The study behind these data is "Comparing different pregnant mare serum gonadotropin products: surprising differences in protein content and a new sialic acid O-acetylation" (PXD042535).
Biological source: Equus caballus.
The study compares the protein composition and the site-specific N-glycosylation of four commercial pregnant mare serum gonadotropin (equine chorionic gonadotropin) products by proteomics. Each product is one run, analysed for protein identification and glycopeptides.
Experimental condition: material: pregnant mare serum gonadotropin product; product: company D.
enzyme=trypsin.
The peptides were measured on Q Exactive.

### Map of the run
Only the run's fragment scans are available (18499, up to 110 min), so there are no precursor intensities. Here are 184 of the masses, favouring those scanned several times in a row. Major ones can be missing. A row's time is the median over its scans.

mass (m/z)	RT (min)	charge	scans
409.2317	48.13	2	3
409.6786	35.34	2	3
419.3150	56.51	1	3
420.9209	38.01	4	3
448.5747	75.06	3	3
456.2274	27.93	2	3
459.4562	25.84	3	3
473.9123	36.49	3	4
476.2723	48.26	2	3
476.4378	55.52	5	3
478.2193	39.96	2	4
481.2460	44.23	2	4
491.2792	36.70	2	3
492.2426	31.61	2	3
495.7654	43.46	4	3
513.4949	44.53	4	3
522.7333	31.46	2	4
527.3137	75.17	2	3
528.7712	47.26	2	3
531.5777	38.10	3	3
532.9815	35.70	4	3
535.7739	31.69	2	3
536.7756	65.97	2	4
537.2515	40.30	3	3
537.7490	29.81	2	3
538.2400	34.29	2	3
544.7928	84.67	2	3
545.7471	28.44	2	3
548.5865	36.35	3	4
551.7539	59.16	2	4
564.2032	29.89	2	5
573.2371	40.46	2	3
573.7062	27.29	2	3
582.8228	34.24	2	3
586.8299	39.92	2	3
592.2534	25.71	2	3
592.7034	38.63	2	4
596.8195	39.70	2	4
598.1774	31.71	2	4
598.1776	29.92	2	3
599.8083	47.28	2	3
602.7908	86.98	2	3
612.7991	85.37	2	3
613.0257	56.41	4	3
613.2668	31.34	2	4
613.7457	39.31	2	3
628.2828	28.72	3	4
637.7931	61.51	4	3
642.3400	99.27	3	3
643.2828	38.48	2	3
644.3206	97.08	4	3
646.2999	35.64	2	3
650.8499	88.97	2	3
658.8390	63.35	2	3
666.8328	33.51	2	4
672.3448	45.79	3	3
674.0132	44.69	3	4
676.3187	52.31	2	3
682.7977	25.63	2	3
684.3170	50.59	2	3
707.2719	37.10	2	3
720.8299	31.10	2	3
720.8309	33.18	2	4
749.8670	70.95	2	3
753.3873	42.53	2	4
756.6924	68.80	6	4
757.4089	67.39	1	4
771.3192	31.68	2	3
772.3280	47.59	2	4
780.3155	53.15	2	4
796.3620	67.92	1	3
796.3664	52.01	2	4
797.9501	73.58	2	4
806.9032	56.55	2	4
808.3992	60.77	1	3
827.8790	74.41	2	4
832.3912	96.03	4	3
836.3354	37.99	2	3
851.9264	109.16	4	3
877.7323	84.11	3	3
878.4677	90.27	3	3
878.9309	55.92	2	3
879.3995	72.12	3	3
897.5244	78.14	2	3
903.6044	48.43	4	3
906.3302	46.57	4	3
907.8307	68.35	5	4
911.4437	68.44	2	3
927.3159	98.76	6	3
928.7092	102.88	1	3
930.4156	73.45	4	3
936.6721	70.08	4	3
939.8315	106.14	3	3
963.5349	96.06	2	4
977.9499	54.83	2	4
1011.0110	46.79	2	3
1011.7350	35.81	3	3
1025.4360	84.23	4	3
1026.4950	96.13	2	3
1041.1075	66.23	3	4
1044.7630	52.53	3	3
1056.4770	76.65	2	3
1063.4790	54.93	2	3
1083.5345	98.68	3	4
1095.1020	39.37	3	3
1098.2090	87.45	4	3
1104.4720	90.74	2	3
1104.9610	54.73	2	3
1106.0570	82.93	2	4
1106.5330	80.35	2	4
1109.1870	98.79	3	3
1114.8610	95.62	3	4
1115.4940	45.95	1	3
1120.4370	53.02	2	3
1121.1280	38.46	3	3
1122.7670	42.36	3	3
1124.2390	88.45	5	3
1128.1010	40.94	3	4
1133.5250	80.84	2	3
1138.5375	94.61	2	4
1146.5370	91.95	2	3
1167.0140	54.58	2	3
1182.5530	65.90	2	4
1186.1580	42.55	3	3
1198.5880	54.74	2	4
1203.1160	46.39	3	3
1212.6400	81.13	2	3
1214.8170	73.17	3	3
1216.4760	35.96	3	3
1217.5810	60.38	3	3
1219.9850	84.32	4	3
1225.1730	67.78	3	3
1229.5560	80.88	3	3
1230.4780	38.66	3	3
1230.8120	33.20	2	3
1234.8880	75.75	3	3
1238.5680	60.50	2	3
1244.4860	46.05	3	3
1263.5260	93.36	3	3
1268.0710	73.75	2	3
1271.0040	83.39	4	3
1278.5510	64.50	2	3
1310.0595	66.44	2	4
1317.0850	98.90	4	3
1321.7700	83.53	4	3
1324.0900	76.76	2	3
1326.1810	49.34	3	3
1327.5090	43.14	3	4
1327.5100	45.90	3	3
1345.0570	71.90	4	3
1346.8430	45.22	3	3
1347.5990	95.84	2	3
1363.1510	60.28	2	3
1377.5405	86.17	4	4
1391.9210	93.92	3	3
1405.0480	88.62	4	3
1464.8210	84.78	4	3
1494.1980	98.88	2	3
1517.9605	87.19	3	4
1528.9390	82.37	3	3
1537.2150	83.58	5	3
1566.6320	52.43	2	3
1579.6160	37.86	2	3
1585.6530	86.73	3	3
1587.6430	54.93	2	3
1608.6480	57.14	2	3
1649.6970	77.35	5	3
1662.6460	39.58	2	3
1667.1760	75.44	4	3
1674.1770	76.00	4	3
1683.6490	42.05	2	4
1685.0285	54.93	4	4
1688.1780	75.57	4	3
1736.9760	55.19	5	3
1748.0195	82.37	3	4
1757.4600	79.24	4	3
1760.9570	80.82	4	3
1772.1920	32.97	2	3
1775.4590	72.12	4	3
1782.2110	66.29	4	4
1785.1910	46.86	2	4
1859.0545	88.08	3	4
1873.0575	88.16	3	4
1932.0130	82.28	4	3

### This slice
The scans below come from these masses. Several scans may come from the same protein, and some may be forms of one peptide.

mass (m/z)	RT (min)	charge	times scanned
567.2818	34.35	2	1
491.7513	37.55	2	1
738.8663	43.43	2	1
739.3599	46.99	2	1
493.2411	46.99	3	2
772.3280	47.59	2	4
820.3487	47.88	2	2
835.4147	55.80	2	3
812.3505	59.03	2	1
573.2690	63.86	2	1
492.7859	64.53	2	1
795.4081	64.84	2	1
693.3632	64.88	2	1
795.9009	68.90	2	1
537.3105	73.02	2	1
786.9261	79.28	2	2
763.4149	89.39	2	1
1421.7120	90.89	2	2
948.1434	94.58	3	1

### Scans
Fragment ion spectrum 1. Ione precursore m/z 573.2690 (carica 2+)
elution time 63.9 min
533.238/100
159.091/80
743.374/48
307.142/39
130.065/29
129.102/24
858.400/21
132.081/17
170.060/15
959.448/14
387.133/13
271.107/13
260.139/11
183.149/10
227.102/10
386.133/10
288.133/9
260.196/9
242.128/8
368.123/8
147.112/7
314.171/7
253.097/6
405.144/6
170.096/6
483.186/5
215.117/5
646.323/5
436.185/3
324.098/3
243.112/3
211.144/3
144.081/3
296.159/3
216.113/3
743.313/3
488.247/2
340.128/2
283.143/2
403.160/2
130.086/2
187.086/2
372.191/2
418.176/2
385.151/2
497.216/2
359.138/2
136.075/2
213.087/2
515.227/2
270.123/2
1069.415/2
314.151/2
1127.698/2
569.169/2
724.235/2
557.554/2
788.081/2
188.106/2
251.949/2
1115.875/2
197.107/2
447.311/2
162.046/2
Potential peptides:
* WTDPLPEC[Carbamidomethyl]K 0.99
From: Sushi domain-containing protein (A0A3Q2HSL5)
Explained peaks: 147.112: y_1 | 307.142: y_2 | 436.185: y_3 | 533.238: y_4 | 646.323: y_5 | 743.374: y_6 | 372.191: y_6 2+ | 858.400: y_7 | 959.448: y_8 | 288.133: b_2 | 403.160: b_3 | 129.102: y_1-H2O | 130.086: y_1-NH3 | 418.176: y_3-H2O | 515.227: y_4-H2O | 270.123: b_2-H2O | 385.151: b_3-H2O | 260.139: a_2 | 183.149: int. PL-CO | 211.144: int. PL | 213.087: int. DP | 227.102: int. PE | 387.133: int. PEC[Carbamidomethyl] | 159.091: Imm-W

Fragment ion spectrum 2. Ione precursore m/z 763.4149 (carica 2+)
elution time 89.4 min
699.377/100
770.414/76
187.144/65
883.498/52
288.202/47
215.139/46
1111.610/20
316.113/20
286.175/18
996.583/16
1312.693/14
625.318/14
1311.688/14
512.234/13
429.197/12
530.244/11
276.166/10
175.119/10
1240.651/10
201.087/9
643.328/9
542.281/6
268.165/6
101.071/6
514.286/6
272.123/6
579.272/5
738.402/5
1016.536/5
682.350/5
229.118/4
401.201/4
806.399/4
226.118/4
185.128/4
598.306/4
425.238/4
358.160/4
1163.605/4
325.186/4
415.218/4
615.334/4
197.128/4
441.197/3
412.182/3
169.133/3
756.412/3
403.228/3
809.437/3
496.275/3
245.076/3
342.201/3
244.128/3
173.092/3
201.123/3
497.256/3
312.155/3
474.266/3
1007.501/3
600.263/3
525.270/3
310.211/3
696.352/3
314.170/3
Potential peptides:
* ALTEDLLAPQADLR 0.75
Explained peaks: 175.119: y_1 | 288.202: y_2 | 403.228: y_3 | 474.266: y_4 | 699.377: y_6 | 770.414: y_7 | 883.498: y_8 | 996.583: y_9 | 1111.610: y_10 | 1240.651: y_11 | 185.128: b_2 | 286.175: b_3 | 415.218: b_4 | 530.244: b_5 | 643.328: b_6 | 756.412: b_7 | 682.350: y_6-NH3 | 268.165: b_3-H2O | 512.234: b_5-H2O | 625.318: b_6-H2O | 738.402: b_7-H2O | 809.437: b_8-H2O | 615.334: a_6 | 187.144: int. LT-CO | 197.128: int. LT-H2O | 201.123: int. DL-CO | 215.139: int. LT | 226.118: int. PQ | 229.118: int. DL | 245.076: int. ED | 342.201: int. DLL | 358.160: int. EDL | 412.182: int. PQAD | 525.270: int. PQADL | 101.071: Imm-Q

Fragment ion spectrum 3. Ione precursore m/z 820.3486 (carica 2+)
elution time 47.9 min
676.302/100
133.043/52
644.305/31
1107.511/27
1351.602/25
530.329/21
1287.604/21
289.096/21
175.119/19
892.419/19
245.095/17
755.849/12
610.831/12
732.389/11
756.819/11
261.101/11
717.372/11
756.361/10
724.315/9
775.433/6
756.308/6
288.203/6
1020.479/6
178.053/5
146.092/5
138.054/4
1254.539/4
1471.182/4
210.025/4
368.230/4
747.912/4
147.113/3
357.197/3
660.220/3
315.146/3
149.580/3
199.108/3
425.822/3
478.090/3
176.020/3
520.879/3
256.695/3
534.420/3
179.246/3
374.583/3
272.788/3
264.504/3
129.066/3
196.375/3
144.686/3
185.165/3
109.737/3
Potential peptides:
* GAC[Carbamidomethyl]PM[Oxidation]SQC[Carbamidomethyl]SDEIIR 0.99
From: Ig-like domain-containing protein (A0A3Q2I4H3)
Explained peaks: 175.119: y_1 | 288.203: y_2 | 530.329: y_4 | 732.389: y_6 | 892.419: y_7 | 1020.479: y_8 | 1107.511: y_9 | 1254.539: y_10 | 1351.602: y_11 | 676.302: y_11 2+ | 129.066: b_2 | 289.096: b_3 | 1287.604: y_11-CH4SO | 644.305: y_11-CH4SO 2+ | 261.101: a_3 | 245.095: int. PM[Oxidation] | 133.043: Imm-C(cam)

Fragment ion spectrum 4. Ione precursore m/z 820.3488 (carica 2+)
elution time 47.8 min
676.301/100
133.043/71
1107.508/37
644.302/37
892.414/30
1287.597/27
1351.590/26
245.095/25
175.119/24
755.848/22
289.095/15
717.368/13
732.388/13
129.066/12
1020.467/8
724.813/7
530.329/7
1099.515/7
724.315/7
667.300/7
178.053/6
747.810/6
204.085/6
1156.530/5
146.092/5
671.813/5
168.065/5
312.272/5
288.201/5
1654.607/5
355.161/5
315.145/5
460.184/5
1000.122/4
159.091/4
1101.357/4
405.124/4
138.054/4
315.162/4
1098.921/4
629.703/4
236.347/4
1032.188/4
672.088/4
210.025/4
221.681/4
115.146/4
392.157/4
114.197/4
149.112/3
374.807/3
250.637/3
Same precursor as scan 3 and at about the same time. Shared peaks include that scan's y_2, y_4, y_6, y_7, y_8, y_9, y_11 and y_11 2+.
Potential peptides:
* GAC[Carbamidomethyl]PM[Oxidation]SQC[Carbamidomethyl]SDEIIR 0.99
From: Ig-like domain-containing protein (A0A3Q2I4H3)
Explained peaks: 175.119: y_1 | 288.201: y_2 | 530.329: y_4 | 732.388: y_6 | 892.414: y_7 | 1020.467: y_8 | 1107.508: y_9 | 1351.590: y_11 | 676.301: y_11 2+ | 129.066: b_2 | 289.095: b_3 | 1287.597: y_11-CH4SO | 644.302: y_11-CH4SO 2+ | 667.300: y_11-H2O 2+ | 747.810: y_12-NH3 2+ | 245.095: int. PM[Oxidation] | 405.124: int. C[Carbamidomethyl]PM[Oxidation] | 460.184: int. PM[Oxidation]SQ | 133.043: Imm-C(cam)

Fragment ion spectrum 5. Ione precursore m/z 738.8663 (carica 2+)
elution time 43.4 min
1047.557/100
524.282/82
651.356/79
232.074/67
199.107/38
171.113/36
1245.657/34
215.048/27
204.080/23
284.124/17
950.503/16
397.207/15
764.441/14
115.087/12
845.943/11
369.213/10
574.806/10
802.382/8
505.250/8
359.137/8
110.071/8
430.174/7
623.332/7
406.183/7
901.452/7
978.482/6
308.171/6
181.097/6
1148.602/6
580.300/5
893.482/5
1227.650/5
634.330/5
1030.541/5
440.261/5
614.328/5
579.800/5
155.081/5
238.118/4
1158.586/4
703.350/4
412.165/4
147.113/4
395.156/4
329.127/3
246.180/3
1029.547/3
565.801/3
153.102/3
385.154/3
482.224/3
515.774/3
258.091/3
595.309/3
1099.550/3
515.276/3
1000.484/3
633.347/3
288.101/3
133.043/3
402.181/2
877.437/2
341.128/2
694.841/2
Potential peptides:
* AC[Carbamidomethyl]PTPGEIPNGHVK 0.99
From: Sushi domain-containing protein (A0A3Q2HSL5)
Explained peaks: 147.113: y_1 | 246.180: y_2 | 440.261: y_4 | 651.356: y_6 | 764.441: y_7 | 893.482: y_8 | 950.503: y_9 | 1047.557: y_10 | 524.282: y_10 2+ | 1148.602: y_11 | 574.806: y_11 2+ | 1245.657: y_12 | 623.332: y_12 2+ | 703.350: y_13 2+ | 232.074: b_2 | 329.127: b_3 | 430.174: b_4 | 634.330: y_6-NH3 | 1029.547: y_10-H2O | 515.276: y_10-H2O 2+ | 515.774: y_10-NH3 2+ | 565.801: y_11-H2O 2+ | 1227.650: y_12-H2O | 614.328: y_12-H2O 2+ | 412.165: b_4-H2O | 204.080: a_2 | 402.181: a_4 | 155.081: int. PG | 171.113: int. PT-CO | 181.097: int. PT-H2O | 199.107: int. PT | 258.091: int. C[Carbamidomethyl]P | 284.124: int. PGE | 341.128: int. C[Carbamidomethyl]PT-H2O | 359.137: int. C[Carbamidomethyl]PT | 397.207: int. PGEI | 406.183: int. PNGH | 482.224: int. PTPGE | 505.250: int. PNGHV | 595.309: int. PTPGEI | 110.071: Imm-H | 133.043: Imm-C(cam)

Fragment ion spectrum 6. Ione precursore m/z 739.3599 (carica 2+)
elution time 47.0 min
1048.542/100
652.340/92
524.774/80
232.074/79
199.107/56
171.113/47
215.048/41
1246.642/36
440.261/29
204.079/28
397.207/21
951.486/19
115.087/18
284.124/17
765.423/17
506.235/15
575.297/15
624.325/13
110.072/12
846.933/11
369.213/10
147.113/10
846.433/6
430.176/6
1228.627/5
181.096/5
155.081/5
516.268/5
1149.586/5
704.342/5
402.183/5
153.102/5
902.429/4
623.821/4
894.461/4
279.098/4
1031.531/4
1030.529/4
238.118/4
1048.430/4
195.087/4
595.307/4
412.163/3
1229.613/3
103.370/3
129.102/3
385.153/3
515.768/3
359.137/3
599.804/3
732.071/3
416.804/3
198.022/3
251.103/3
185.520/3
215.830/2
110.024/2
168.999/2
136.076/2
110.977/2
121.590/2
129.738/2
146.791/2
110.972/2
Against scan 5, the neutral mass is about 0.99 Da heavier. Shared peaks include that scan's b_2, b_4, y_1 and y_4. Shifted by that mass: scan 5's y_6 to 652.340, y_7 to 765.423, y_8 to 894.461, y_9 to 951.486, y_10 to 1048.542.
Potential peptides:
* AC[Carbamidomethyl]PTPGEIPN[Deamidated]GHVK 0.98
From: Sushi domain-containing protein (A0A3Q2HSL5)
Explained peaks: 147.113: y_1 | 440.261: y_4 | 652.340: y_6 | 765.423: y_7 | 894.461: y_8 | 951.486: y_9 | 1048.542: y_10 | 524.774: y_10 2+ | 1149.586: y_11 | 575.297: y_11 2+ | 1246.642: y_12 | 623.821: y_12 2+ | 232.074: b_2 | 430.176: b_4 | 129.102: y_1-H2O | 1030.529: y_10-H2O | 515.768: y_10-H2O 2+ | 1228.627: y_12-H2O | 1229.613: y_12-NH3 | 412.163: b_4-H2O | 204.079: a_2 | 155.081: int. PG | 171.113: int. PT-CO | 181.096: int. PT-H2O | 195.087: int. GH | 199.107: int. PT | 284.124: int. PGE | 359.137: int. C[Carbamidomethyl]PT | 397.207: int. PGEI | 506.235: int. PN[Deamidated]GHV | 595.307: int. PTPGEI | 110.072: Imm-H | 1031.531: y_10-H2O isotope

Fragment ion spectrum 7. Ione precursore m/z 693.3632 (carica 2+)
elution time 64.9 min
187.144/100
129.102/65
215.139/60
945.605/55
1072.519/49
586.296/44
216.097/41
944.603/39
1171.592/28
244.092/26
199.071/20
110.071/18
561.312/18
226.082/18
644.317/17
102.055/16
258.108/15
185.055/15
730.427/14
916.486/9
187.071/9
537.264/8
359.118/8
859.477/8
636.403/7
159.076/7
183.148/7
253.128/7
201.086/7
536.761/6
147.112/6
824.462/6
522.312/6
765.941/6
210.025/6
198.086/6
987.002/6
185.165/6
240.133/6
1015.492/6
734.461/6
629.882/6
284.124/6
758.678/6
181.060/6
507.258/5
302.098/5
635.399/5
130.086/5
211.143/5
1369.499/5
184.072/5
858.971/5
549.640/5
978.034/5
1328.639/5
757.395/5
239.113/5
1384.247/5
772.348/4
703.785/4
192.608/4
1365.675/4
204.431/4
Potential peptides:
* TLVGGNSIHC[Carbamidomethyl]TVK 0.99
From: Sushi domain-containing protein (A0A3Q2HSL5)
Explained peaks: 147.112: y_1 | 507.258: y_4 | 644.317: y_5 | 757.395: y_6 | 1015.492: y_9 | 1072.519: y_10 | 536.761: y_10 2+ | 1171.592: y_11 | 586.296: y_11 2+ | 215.139: b_2 | 129.102: y_1-H2O | 130.086: y_1-NH3 | 187.144: a_2 | 110.071: Imm-H | 537.264: y_10 2+ isotope

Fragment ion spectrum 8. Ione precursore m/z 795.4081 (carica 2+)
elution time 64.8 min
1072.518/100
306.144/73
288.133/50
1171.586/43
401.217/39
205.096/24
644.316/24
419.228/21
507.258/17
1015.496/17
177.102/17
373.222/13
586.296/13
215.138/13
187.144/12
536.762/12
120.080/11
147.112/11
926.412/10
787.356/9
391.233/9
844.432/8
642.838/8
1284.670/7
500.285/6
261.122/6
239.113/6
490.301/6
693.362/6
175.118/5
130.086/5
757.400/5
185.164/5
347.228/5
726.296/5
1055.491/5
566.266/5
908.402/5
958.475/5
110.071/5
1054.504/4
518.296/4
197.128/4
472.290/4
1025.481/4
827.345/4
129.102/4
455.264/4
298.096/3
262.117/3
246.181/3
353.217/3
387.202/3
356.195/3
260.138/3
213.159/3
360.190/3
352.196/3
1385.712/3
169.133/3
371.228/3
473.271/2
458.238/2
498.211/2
Compared with scan 7, this peptide measures about 204.09 Da heavier. Shared peaks include that scan's y_4, y_5, y_6, y_9, y_10, y_10 2+, y_11 and y_11 2+. Moved by the same mass: scan 7's b_2 to 419.228 (b_4 here).
Potential peptides:
* GFTLVGGNSIHC[Carbamidomethyl]TVK 0.99
From: Sushi domain-containing protein (A0A3Q2HSL5)
Explained peaks: 147.112: y_1 | 246.181: y_2 | 347.228: y_3 | 507.258: y_4 | 644.316: y_5 | 757.400: y_6 | 844.432: y_7 | 958.475: y_8 | 1015.496: y_9 | 1072.518: y_10 | 536.762: y_10 2+ | 1171.586: y_11 | 586.296: y_11 2+ | 1284.670: y_12 | 642.838: y_12 2+ | 1385.712: y_13 | 693.362: y_13 2+ | 205.096: b_2 | 306.144: b_3 | 419.228: b_4 | 518.296: b_5 | 129.102: y_1-H2O | 130.086: y_1-NH3 | 1054.504: y_10-H2O | 1055.491: y_10-NH3 | 288.133: b_3-H2O | 401.217: b_4-H2O | 500.285: b_5-H2O | 177.102: a_2 | 391.233: a_4 | 490.301: a_5 | 185.164: int. LV-CO | 187.144: int. TL-CO | 197.128: int. TL-H2O | 213.159: int. LV | 215.138: int. TL | 298.096: int. HC[Carbamidomethyl] | 371.228: int. TLVG | 498.211: int. SIHC[Carbamidomethyl] | 110.071: Imm-H | 120.080: Imm-F

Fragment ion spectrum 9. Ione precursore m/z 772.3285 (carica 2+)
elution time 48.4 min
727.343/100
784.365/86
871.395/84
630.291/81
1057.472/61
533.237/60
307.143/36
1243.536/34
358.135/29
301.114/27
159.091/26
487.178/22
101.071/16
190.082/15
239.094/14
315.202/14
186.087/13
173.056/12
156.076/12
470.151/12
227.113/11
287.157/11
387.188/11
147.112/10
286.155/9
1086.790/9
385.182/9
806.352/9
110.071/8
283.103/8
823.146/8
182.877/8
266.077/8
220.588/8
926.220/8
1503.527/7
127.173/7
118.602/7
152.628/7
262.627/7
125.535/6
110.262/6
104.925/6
Potential peptides:
* DGQGEWSGPPPEC[Carbamidomethyl]K 0.99
From: Sushi domain-containing protein (A0A3Q2HSL5)
Explained peaks: 147.112: y_1 | 307.143: y_2 | 533.237: y_4 | 630.291: y_5 | 727.343: y_6 | 784.365: y_7 | 871.395: y_8 | 1057.472: y_9 | 1243.536: y_11 | 173.056: b_2 | 301.114: b_3 | 358.135: b_4 | 487.178: b_5 | 283.103: b_3-H2O | 470.151: b_5-NH3 | 186.087: int. GQ | 101.071: Imm-Q | 159.091: Imm-W

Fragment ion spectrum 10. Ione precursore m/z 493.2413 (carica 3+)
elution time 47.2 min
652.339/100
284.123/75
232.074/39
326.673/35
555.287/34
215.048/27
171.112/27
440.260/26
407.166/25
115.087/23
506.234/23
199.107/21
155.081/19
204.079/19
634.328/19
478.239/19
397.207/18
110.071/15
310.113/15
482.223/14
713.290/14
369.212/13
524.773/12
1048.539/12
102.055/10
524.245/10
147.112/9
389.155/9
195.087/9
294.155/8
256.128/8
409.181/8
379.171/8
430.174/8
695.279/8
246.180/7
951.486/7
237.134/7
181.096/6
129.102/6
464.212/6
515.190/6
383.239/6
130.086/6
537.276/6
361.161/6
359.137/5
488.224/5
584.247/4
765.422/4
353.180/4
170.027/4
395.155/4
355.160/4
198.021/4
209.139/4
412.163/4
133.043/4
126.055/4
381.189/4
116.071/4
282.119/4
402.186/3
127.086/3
The same neutral mass as scan 6, at another charge and at about the same time. The peaks in common include scan 6's b_4, y_1, y_4, y_6, y_7, y_9, y_10 and y_10 2+.
Potential peptides:
* AC[Carbamidomethyl]PTPGEIPN[Deamidated]GHVK 0.99
From: Sushi domain-containing protein (A0A3Q2HSL5)
Explained peaks: 147.112: y_1 | 246.180: y_2 | 383.239: y_3 | 440.260: y_4 | 555.287: y_5 | 652.339: y_6 | 326.673: y_6 2+ | 765.422: y_7 | 951.486: y_9 | 1048.539: y_10 | 524.773: y_10 2+ | 232.074: b_2 | 430.174: b_4 | 584.247: b_6 | 713.290: b_7 | 129.102: y_1-H2O | 130.086: y_1-NH3 | 412.163: b_4-H2O | 695.279: b_7-H2O | 204.079: a_2 | 127.086: int. PG-CO | 155.081: int. PG | 171.112: int. PT-CO | 181.096: int. PT-H2O | 195.087: int. GH | 199.107: int. PT | 209.139: int. HV-CO | 237.134: int. HV | 256.128: int. TPG | 284.123: int. PGE | 294.155: int. GHV | 310.113: int. N[Deamidated]GH | 353.180: int. PTPG | 359.137: int. C[Carbamidomethyl]PT | 397.207: int. PGEI | 407.166: int. PN[Deamidated]GH | 409.181: int. N[Deamidated]GHV | 482.223: int. PTPGE | 506.234: int. PN[Deamidated]GHV | 102.055: Imm-E | 110.071: Imm-H | 133.043: Imm-C(cam)

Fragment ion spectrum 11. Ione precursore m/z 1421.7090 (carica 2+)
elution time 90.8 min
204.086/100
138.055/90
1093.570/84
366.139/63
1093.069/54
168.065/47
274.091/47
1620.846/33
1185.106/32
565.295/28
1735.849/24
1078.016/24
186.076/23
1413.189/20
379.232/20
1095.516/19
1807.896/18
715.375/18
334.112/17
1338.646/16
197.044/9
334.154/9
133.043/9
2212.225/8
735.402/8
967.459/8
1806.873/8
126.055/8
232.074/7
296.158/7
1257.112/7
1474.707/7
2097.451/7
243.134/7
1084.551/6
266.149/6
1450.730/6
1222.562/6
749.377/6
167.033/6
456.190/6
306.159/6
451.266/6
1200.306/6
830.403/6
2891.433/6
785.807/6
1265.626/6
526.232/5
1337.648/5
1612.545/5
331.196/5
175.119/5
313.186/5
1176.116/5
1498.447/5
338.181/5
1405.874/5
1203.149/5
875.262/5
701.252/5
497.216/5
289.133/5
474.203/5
Potential peptides:
* EIAC[Carbamidomethyl]PSPPAIAN[Deamidated]GIILEQHDTYIYR 0.99
From: Sushi domain-containing protein (A0A3Q2HSL5)
Explained peaks: 175.119: y_1 | 338.181: y_2 | 451.266: y_3 | 715.375: y_5 | 830.403: y_6 | 967.459: y_7 | 1095.516: y_8 | 1337.648: y_10 | 1450.730: y_11 | 1620.846: y_13 | 1735.849: y_14 | 1093.069: y_19 2+ | 1185.106: y_21 2+ | 243.134: b_2 | 474.203: b_4 | 1222.562: b_12 | 1084.551: y_19-NH3 2+ | 1176.116: y_21-H2O 2+ | 296.158: b_3-H2O | 456.190: b_4-H2O | 1413.189: parent-NH3 2+ | 266.149: int. PPA | 379.232: int. PPAI | 565.295: int. PPAIAN[Deamidated] | 133.043: Imm-C(cam) | 1093.570: y_19 2+ isotope

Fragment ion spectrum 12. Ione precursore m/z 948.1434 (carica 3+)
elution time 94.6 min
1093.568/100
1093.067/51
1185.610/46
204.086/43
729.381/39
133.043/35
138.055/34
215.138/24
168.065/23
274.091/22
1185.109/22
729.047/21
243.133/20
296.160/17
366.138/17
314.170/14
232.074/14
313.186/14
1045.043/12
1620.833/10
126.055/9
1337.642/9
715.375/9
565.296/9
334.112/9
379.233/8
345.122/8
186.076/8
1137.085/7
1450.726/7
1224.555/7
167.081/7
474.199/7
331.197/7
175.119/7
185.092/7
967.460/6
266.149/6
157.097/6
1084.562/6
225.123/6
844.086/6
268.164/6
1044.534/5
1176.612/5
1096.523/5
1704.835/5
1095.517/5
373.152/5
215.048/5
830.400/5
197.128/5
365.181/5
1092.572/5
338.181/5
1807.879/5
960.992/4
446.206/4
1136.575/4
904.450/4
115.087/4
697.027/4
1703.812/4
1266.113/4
The same neutral mass as scan 11, in a different charge state, but 4 min later. The peaks in common include that scan's y_6, y_7, y_8, y_10, y_11, y_13, y_19 2+ and y_21 2+.
Potential peptides:
* EIAC[Carbamidomethyl]PSPPAIAN[Deamidated]GIILEQHDTYIYR 0.90
From: Sushi domain-containing protein (A0A3Q2HSL5)
Explained peaks: 175.119: y_1 | 338.181: y_2 | 715.375: y_5 | 830.400: y_6 | 967.460: y_7 | 1095.517: y_8 | 1224.555: y_9 | 1337.642: y_10 | 1450.726: y_11 | 1620.833: y_13 | 1044.534: y_18 2+ | 1093.067: y_19 2+ | 1136.575: y_20 2+ | 1185.109: y_21 2+ | 243.133: b_2 | 314.170: b_3 | 474.199: b_4 | 225.123: b_2-H2O | 296.160: b_3-H2O | 215.138: a_2 | 446.206: a_4 | 266.149: int. PPA | 345.122: int. C[Carbamidomethyl]PS | 379.233: int. PPAI | 565.296: int. PPAIAN[Deamidated] | 133.043: Imm-C(cam) | 1045.043: y_18 2+ isotope | 1093.568: y_19 2+ isotope | 1096.523: y_8 isotope | 1137.085: y_20 2+ isotope | 1185.610: y_21 2+ isotope

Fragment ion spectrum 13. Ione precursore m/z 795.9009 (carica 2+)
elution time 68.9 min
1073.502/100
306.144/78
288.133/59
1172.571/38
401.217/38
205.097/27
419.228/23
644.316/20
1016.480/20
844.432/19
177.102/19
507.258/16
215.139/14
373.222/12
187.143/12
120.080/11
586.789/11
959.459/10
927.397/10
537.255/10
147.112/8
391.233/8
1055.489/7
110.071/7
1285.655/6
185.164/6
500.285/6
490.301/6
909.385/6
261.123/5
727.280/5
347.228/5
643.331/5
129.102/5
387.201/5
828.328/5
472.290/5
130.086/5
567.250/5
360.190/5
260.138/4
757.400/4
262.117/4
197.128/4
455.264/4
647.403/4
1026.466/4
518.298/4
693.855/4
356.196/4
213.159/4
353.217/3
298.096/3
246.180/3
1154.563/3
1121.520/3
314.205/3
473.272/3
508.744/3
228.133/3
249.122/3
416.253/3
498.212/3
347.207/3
Against scan 8, this peptide measures about 0.99 Da heavier. The peaks in common include that scan's b_5, y_1, y_2, y_3, y_4, y_5, y_6 and y_7. Moved by the same mass, divided by the ion's charge: scan 8's y_8 to 959.459, y_9 to 1016.480, y_10 to 1073.502, y_10 2+ to 537.255, y_11 to 1172.571.
Potential peptides:
* GFTLVGGN[Deamidated]SIHC[Carbamidomethyl]TVK 0.99
From: Sushi domain-containing protein (A0A3Q2HSL5)
Explained peaks: 147.112: y_1 | 246.180: y_2 | 347.228: y_3 | 507.258: y_4 | 644.316: y_5 | 757.400: y_6 | 844.432: y_7 | 959.459: y_8 | 1016.480: y_9 | 508.744: y_9 2+ | 1073.502: y_10 | 537.255: y_10 2+ | 1172.571: y_11 | 586.789: y_11 2+ | 1285.655: y_12 | 643.331: y_12 2+ | 693.855: y_13 2+ | 205.097: b_2 | 306.144: b_3 | 419.228: b_4 | 518.298: b_5 | 129.102: y_1-H2O | 130.086: y_1-NH3 | 1055.489: y_10-H2O | 1154.563: y_11-H2O | 288.133: b_3-H2O | 401.217: b_4-H2O | 500.285: b_5-H2O | 177.102: a_2 | 391.233: a_4 | 490.301: a_5 | 185.164: int. LV-CO | 187.143: int. TL-CO | 197.128: int. TL-H2O | 213.159: int. LV | 215.139: int. TL | 249.122: int. FT | 298.096: int. HC[Carbamidomethyl] | 314.205: int. TLV | 498.212: int. SIHC[Carbamidomethyl] | 110.071: Imm-H | 120.080: Imm-F

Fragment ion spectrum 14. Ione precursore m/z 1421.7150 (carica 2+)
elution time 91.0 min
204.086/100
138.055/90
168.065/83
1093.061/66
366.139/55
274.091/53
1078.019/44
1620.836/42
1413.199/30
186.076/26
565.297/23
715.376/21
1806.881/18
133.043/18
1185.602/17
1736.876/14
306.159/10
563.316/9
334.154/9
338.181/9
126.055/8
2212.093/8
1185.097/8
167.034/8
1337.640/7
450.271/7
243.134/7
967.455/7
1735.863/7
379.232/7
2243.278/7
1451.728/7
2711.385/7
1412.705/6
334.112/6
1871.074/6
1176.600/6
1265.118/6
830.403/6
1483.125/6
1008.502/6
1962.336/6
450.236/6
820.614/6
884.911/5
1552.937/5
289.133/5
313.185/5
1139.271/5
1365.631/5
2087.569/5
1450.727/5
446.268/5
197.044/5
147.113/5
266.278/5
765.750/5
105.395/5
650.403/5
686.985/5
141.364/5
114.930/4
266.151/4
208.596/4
The same neutral mass as scan 12, in a different charge state, but 4 min earlier. Recurring here: that scan's y_5, y_6, y_7, y_10, y_11, y_13, y_19 2+ and y_21 2+.
Potential peptides:
* EIAC[Carbamidomethyl]PSPPAIAN[Deamidated]GIILEQHDTYIYR 0.90
From: Sushi domain-containing protein (A0A3Q2HSL5)
Explained peaks: 338.181: y_2 | 715.376: y_5 | 830.403: y_6 | 967.455: y_7 | 1337.640: y_10 | 1450.727: y_11 | 1620.836: y_13 | 1735.863: y_14 | 1806.881: y_15 | 1093.061: y_19 2+ | 1185.097: y_21 2+ | 1265.118: y_22 2+ | 243.134: b_2 | 1176.600: y_21-NH3 2+ | 1412.705: parent-H2O 2+ | 1413.199: parent-NH3 2+ | 266.151: int. PPA | 379.232: int. PPAI | 450.236: int. PSPPA | 450.271: int. PPAIA | 563.316: int. PSPPAI | 565.297: int. PPAIAN[Deamidated] | 133.043: Imm-C(cam) | 1185.602: y_21 2+ isotope | 1451.728: y_11 isotope | 1736.876: y_14 isotope

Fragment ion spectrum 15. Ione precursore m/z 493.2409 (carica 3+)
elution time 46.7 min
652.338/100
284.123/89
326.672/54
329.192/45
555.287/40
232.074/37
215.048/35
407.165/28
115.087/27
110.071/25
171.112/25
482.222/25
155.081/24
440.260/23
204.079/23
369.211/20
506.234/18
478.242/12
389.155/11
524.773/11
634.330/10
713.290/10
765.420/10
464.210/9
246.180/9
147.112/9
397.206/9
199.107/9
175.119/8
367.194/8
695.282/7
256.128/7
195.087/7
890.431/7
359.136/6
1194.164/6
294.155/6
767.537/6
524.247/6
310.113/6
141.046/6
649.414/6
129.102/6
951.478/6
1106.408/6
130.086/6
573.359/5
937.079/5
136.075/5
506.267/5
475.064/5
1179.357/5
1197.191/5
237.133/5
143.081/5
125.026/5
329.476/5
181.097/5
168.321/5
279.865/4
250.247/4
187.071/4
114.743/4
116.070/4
The same precursor as scan 10. Recurring here: scan 10's y_2, y_4, y_5, y_6, y_6 2+, y_7, y_9 and y_10 2+.
Potential peptides:
* AC[Carbamidomethyl]PTPGEIPN[Deamidated]GHVK 0.99
From: Sushi domain-containing protein (A0A3Q2HSL5)
Explained peaks: 147.112: y_1 | 246.180: y_2 | 440.260: y_4 | 555.287: y_5 | 652.338: y_6 | 326.672: y_6 2+ | 765.420: y_7 | 951.478: y_9 | 524.773: y_10 2+ | 232.074: b_2 | 713.290: b_7 | 129.102: y_1-H2O | 130.086: y_1-NH3 | 695.282: b_7-H2O | 204.079: a_2 | 256.128: int. TPG | 284.123: int. PGE | 294.155: int. GHV | 310.113: int. N[Deamidated]GH | 359.136: int. C[Carbamidomethyl]PT | 397.206: int. PGEI | 407.165: int. PN[Deamidated]GH | 482.222: int. PTPGE | 506.234: int. PN[Deamidated]GHV | 110.071: Imm-H

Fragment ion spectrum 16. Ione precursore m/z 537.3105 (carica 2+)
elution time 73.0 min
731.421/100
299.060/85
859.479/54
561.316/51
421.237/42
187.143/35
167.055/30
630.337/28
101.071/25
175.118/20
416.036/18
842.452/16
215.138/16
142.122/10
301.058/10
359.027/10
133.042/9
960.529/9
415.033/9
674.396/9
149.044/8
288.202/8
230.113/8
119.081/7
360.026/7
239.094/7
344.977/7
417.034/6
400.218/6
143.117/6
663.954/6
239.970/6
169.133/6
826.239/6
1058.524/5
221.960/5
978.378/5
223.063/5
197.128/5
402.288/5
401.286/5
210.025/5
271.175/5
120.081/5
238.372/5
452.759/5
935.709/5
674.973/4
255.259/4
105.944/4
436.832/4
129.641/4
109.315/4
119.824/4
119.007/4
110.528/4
Potential peptides:
* LTQGIC[Carbamidomethyl]LLR 0.99
From: CD34 molecule (CD34, F6S1S0)
Explained peaks: 175.118: y_1 | 288.202: y_2 | 401.286: y_3 | 561.316: y_4 | 674.396: y_5 | 731.421: y_6 | 859.479: y_7 | 960.529: y_8 | 215.138: b_2 | 400.218: b_4 | 271.175: y_2-NH3 | 842.452: y_7-NH3 | 197.128: b_2-H2O | 187.143: a_2 | 230.113: int. TQ | 101.071: Imm-Q | 133.042: Imm-C(cam)

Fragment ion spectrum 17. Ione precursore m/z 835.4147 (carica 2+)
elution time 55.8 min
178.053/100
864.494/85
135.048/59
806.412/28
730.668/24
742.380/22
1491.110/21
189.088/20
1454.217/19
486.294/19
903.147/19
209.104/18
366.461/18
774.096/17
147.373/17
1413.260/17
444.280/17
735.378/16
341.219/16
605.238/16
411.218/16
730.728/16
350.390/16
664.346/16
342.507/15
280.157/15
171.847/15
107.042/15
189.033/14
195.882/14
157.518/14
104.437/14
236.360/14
Potential peptides: no reliable match

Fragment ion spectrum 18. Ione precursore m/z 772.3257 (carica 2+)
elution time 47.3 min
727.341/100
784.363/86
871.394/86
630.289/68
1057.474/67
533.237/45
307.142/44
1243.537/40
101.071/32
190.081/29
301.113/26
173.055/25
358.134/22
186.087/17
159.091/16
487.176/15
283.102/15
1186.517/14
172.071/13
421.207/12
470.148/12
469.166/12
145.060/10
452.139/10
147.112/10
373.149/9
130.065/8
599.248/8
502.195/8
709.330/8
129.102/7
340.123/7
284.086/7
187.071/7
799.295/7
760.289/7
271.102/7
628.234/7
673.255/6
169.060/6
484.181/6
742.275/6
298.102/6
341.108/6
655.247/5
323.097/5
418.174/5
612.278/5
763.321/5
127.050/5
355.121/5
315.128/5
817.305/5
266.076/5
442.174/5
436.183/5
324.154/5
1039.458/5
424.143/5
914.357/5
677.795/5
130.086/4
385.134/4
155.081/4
Same precursor as scan 9. The peaks in common include scan 9's y_2, y_4, y_5, y_6, y_7, y_8, y_9 and y_11.
Potential peptides:
* DGQGEWSGPPPEC[Carbamidomethyl]K 0.99
From: Sushi domain-containing protein (A0A3Q2HSL5)
Explained peaks: 147.112: y_1 | 307.142: y_2 | 436.183: y_3 | 533.237: y_4 | 630.289: y_5 | 727.341: y_6 | 784.363: y_7 | 871.394: y_8 | 1057.474: y_9 | 1186.517: y_10 | 1243.537: y_11 | 173.055: b_2 | 301.113: b_3 | 358.134: b_4 | 487.176: b_5 | 673.255: b_6 | 760.289: b_7 | 817.305: b_8 | 914.357: b_9 | 129.102: y_1-H2O | 130.086: y_1-NH3 | 418.174: y_3-H2O | 612.278: y_5-H2O | 709.330: y_6-H2O | 1039.458: y_9-H2O | 283.102: b_3-H2O | 284.086: b_3-NH3 | 340.123: b_4-H2O | 341.108: b_4-NH3 | 469.166: b_5-H2O | 470.148: b_5-NH3 | 655.247: b_6-H2O | 742.275: b_7-H2O | 799.295: b_8-H2O | 145.060: a_2 | 763.321: parent-H2O 2+ | 155.081: int. GP | 169.060: int. GE-H2O | 186.087: int. GQ | 187.071: int. GE | 315.128: int. QGE | 324.154: int. PPE | 373.149: int. GEW | 421.207: int. PPPE | 484.181: int. PPEC[Carbamidomethyl] | 101.071: Imm-Q | 159.091: Imm-W

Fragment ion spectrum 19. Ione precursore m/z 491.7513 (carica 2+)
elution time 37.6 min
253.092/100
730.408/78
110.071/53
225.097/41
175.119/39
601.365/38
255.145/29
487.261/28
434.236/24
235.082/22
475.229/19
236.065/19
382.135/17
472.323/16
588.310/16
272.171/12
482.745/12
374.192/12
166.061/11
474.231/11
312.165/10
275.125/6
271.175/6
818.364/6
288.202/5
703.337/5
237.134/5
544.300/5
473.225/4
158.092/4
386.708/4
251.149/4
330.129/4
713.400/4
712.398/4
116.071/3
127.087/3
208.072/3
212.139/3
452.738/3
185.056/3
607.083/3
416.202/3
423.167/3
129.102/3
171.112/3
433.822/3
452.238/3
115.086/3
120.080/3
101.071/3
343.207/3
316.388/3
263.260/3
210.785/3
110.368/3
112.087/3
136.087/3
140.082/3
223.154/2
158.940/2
Potential peptides:
* DHEEALIR 0.99
From: CD34 molecule (CD34, F6S1S0)
Explained peaks: 175.119: y_1 | 288.202: y_2 | 472.323: y_4 | 601.365: y_5 | 730.408: y_6 | 434.236: y_7 2+ | 253.092: b_2 | 382.135: b_3 | 158.092: y_1-NH3 | 271.175: y_2-NH3 | 712.398: y_6-H2O | 235.082: b_2-H2O | 225.097: a_2 | 482.745: parent-H2O 2+ | 330.129: int. EEA | 110.071: Imm-H | 112.087: Imm-R-NH3

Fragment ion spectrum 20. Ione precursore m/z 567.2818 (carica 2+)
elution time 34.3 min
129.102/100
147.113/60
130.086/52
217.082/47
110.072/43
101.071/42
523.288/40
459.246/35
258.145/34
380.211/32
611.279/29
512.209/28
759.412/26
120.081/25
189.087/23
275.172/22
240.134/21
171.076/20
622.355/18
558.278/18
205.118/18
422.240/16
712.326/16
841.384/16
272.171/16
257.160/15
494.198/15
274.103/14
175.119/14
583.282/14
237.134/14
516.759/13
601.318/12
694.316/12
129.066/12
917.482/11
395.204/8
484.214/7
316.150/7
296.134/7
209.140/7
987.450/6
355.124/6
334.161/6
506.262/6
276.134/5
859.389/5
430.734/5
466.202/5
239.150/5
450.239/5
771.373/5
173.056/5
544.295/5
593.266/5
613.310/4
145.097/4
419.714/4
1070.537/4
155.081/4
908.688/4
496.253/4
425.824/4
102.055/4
Potential peptides:
* TDGTHVTFQK 0.99
From: Ig-like domain-containing protein (A0A3Q2I4H3)
Explained peaks: 147.113: y_1 | 275.172: y_2 | 422.240: y_3 | 523.288: y_4 | 622.355: y_5 | 759.412: y_6 | 380.211: y_6 2+ | 430.734: y_7 2+ | 917.482: y_8 | 459.246: y_8 2+ | 516.759: y_9 2+ | 217.082: b_2 | 274.103: b_3 | 512.209: b_5 | 611.279: b_6 | 712.326: b_7 | 859.389: b_8 | 987.450: b_9 | 129.102: y_1-H2O | 130.086: y_1-NH3 | 257.160: y_2-H2O | 258.145: y_2-NH3 | 506.262: y_4-NH3 | 450.239: y_8-H2O 2+ | 494.198: b_5-H2O | 593.266: b_6-H2O | 694.316: b_7-H2O | 841.384: b_8-H2O | 189.087: a_2 | 484.214: a_5 | 583.282: a_6 | 558.278: parent-H2O 2+ | 173.056: int. DG | 209.140: int. HV-CO | 237.134: int. HV | 276.134: int. FQ | 296.134: int. GTH | 395.204: int. GTHV | 101.071: Imm-Q | 110.072: Imm-H | 120.081: Imm-F

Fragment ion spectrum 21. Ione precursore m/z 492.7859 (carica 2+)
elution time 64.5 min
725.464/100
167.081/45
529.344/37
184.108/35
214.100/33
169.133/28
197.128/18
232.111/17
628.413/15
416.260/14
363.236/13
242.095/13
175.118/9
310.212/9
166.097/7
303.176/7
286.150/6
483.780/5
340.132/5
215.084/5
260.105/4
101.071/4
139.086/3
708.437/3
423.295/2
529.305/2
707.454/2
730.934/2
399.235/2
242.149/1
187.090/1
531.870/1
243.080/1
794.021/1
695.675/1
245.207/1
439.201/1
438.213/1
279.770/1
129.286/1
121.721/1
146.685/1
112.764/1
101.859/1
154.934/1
Potential peptides:
* QMPVLIQR 0.99
From: Serine protease inhibitor Kazal-type 1 (SPINK1, P81634)
Explained peaks: 175.118: y_1 | 303.176: y_2 | 416.260: y_3 | 529.344: y_4 | 628.413: y_5 | 725.464: y_6 | 363.236: y_6 2+ | 260.105: b_2 | 286.150: y_2-NH3 | 399.235: y_3-NH3 | 708.437: y_6-NH3 | 242.095: b_2-H2O | 243.080: b_2-NH3 | 340.132: b_3-NH3 | 438.213: b_4-H2O | 439.201: b_4-NH3 | 101.071: a_1 | 232.111: a_2 | 483.780: parent-H2O 2+ | 169.133: int. PV-CO | 197.128: int. PV | 242.149: int. IQ | 310.212: int. PVL | 423.295: int. PVLI

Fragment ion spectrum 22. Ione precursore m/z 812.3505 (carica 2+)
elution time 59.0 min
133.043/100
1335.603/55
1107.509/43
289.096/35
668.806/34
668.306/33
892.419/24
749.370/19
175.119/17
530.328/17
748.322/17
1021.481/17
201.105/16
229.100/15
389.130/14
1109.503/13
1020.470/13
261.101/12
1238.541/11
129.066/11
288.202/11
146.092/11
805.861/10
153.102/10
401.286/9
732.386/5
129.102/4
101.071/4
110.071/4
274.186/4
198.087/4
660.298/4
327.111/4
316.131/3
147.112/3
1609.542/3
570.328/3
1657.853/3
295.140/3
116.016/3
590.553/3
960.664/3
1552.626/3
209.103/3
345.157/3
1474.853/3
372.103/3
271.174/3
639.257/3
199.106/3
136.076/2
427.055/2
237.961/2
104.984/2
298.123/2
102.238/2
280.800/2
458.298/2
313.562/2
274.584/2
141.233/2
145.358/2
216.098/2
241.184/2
Relative to scan 3, this peptide measures about 16.00 Da lighter. Shared peaks include scan 3's b_3, y_1, y_2, y_4, y_6, y_7, y_8 and y_9. Moved by the same mass, divided by the ion's charge: that scan's y_10 to 1238.541, y_11 to 1335.603, y_11 2+ to 668.306.
Potential peptides:
* GAC[Carbamidomethyl]PMSQC[Carbamidomethyl]SDEIIR 0.99
From: Ig-like domain-containing protein (A0A3Q2I4H3)
Explained peaks: 175.119: y_1 | 288.202: y_2 | 401.286: y_3 | 530.328: y_4 | 732.386: y_6 | 892.419: y_7 | 1020.470: y_8 | 1107.509: y_9 | 1238.541: y_10 | 1335.603: y_11 | 668.306: y_11 2+ | 748.322: y_12 2+ | 129.066: b_2 | 289.096: b_3 | 271.174: y_2-NH3 | 101.071: a_2 | 261.101: a_3 | 198.087: int. SQ-H2O | 201.105: int. PM-CO | 216.098: int. SQ | 229.100: int. PM | 298.123: int. PMS-H2O | 316.131: int. PMS | 389.130: int. C[Carbamidomethyl]PM | 133.043: Imm-C(cam) | 668.806: y_11 2+ isotope

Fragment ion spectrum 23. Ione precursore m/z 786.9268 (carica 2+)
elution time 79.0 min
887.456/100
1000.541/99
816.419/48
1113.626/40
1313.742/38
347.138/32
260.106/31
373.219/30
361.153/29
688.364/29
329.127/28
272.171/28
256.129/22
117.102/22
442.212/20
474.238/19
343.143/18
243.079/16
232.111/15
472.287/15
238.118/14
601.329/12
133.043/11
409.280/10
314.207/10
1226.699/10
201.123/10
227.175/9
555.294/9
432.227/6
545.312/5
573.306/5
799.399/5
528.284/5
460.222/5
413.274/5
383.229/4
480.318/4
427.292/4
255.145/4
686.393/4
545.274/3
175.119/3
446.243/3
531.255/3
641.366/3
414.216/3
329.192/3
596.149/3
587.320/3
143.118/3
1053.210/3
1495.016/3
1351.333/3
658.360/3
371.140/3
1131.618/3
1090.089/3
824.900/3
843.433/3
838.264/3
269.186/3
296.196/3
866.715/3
Potential peptides:
* VC[Carbamidomethyl]SLLLAQSEVTPR 0.99
From: CD34 molecule (CD34, F6S1S0)
Explained peaks: 175.119: y_1 | 272.171: y_2 | 373.219: y_3 | 472.287: y_4 | 601.329: y_5 | 688.364: y_6 | 816.419: y_7 | 887.456: y_8 | 1000.541: y_9 | 1113.626: y_10 | 1226.699: y_11 | 1313.742: y_12 | 260.106: b_2 | 347.138: b_3 | 460.222: b_4 | 573.306: b_5 | 686.393: b_6 | 255.145: y_2-NH3 | 799.399: y_7-NH3 | 329.127: b_3-H2O | 442.212: b_4-H2O | 555.294: b_5-H2O | 232.111: a_2 | 432.227: a_4 | 545.312: a_5 | 201.123: int. SL | 227.175: int. LL | 296.196: int. SLL-H2O | 314.207: int. SLL | 343.143: int. C[Carbamidomethyl]SL-H2O | 361.153: int. C[Carbamidomethyl]SL | 427.292: int. SLLL | 474.238: int. C[Carbamidomethyl]SLL | 133.043: Imm-C(cam)

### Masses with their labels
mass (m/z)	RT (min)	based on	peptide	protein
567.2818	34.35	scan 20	TDGTHVTFQK	Ig-like domain-containing protein (A0A3Q2I4H3)
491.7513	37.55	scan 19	DHEEALIR	CD34
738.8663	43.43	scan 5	AC[Carbamidomethyl]PTPGEIPNGHVK	Sushi domain-containing protein (A0A3Q2HSL5)
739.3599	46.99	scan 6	AC[Carbamidomethyl]PTPGEIPN[Deamidated]GHVK	Sushi domain-containing protein (A0A3Q2HSL5)
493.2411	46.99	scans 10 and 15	AC[Carbamidomethyl]PTPGEIPN[Deamidated]GHVK	Sushi domain-containing protein (A0A3Q2HSL5)
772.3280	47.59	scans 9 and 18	DGQGEWSGPPPEC[Carbamidomethyl]K	Sushi domain-containing protein (A0A3Q2HSL5)
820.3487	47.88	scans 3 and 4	GAC[Carbamidomethyl]PM[Oxidation]SQC[Carbamidomethyl]SDEIIR	Ig-like domain-containing protein (A0A3Q2I4H3)
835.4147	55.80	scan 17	unknown	-
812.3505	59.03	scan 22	GAC[Carbamidomethyl]PMSQC[Carbamidomethyl]SDEIIR	Ig-like domain-containing protein (A0A3Q2I4H3)
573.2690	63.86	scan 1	WTDPLPEC[Carbamidomethyl]K	Sushi domain-containing protein (A0A3Q2HSL5)
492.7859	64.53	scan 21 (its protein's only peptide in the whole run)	QMPVLIQR	SPINK1 (rests on one peptide)
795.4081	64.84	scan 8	GFTLVGGNSIHC[Carbamidomethyl]TVK	Sushi domain-containing protein (A0A3Q2HSL5)
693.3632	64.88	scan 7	TLVGGNSIHC[Carbamidomethyl]TVK	Sushi domain-containing protein (A0A3Q2HSL5)
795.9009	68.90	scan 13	GFTLVGGN[Deamidated]SIHC[Carbamidomethyl]TVK	Sushi domain-containing protein (A0A3Q2HSL5)
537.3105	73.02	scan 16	LTQGIC[Carbamidomethyl]LLR	CD34
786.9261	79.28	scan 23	VC[Carbamidomethyl]SLLLAQSEVTPR	CD34
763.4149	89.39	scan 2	ALTEDLLAPQADLR (uncertain)	-
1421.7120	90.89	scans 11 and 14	EIAC[Carbamidomethyl]PSPPAIAN[Deamidated]GIILEQHDTYIYR	Sushi domain-containing protein (A0A3Q2HSL5)
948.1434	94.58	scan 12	EIAC[Carbamidomethyl]PSPPAIAN[Deamidated]GIILEQHDTYIYR	Sushi domain-containing protein (A0A3Q2HSL5)

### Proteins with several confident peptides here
- Scans 1, 5, 6, 7, 8, 9, 10, 11, 12, 13, 14, 15 and 18: 6 peptides of Sushi domain-containing protein (A0A3Q2HSL5). These scans cover residues 170-183, 221-254 and 264-292 of its 461 residues.
- Scans 3, 4, 20 and 22: 2 peptides of Ig-like domain-containing protein (A0A3Q2I4H3). These scans cover residues 91-114 of its 542 residues.
- Scans 16, 19 and 23: 3 peptides of CD34 molecule (CD34, F6S1S0). These scans cover residues 181-189, 201-208 and 222-235 of its 339 residues.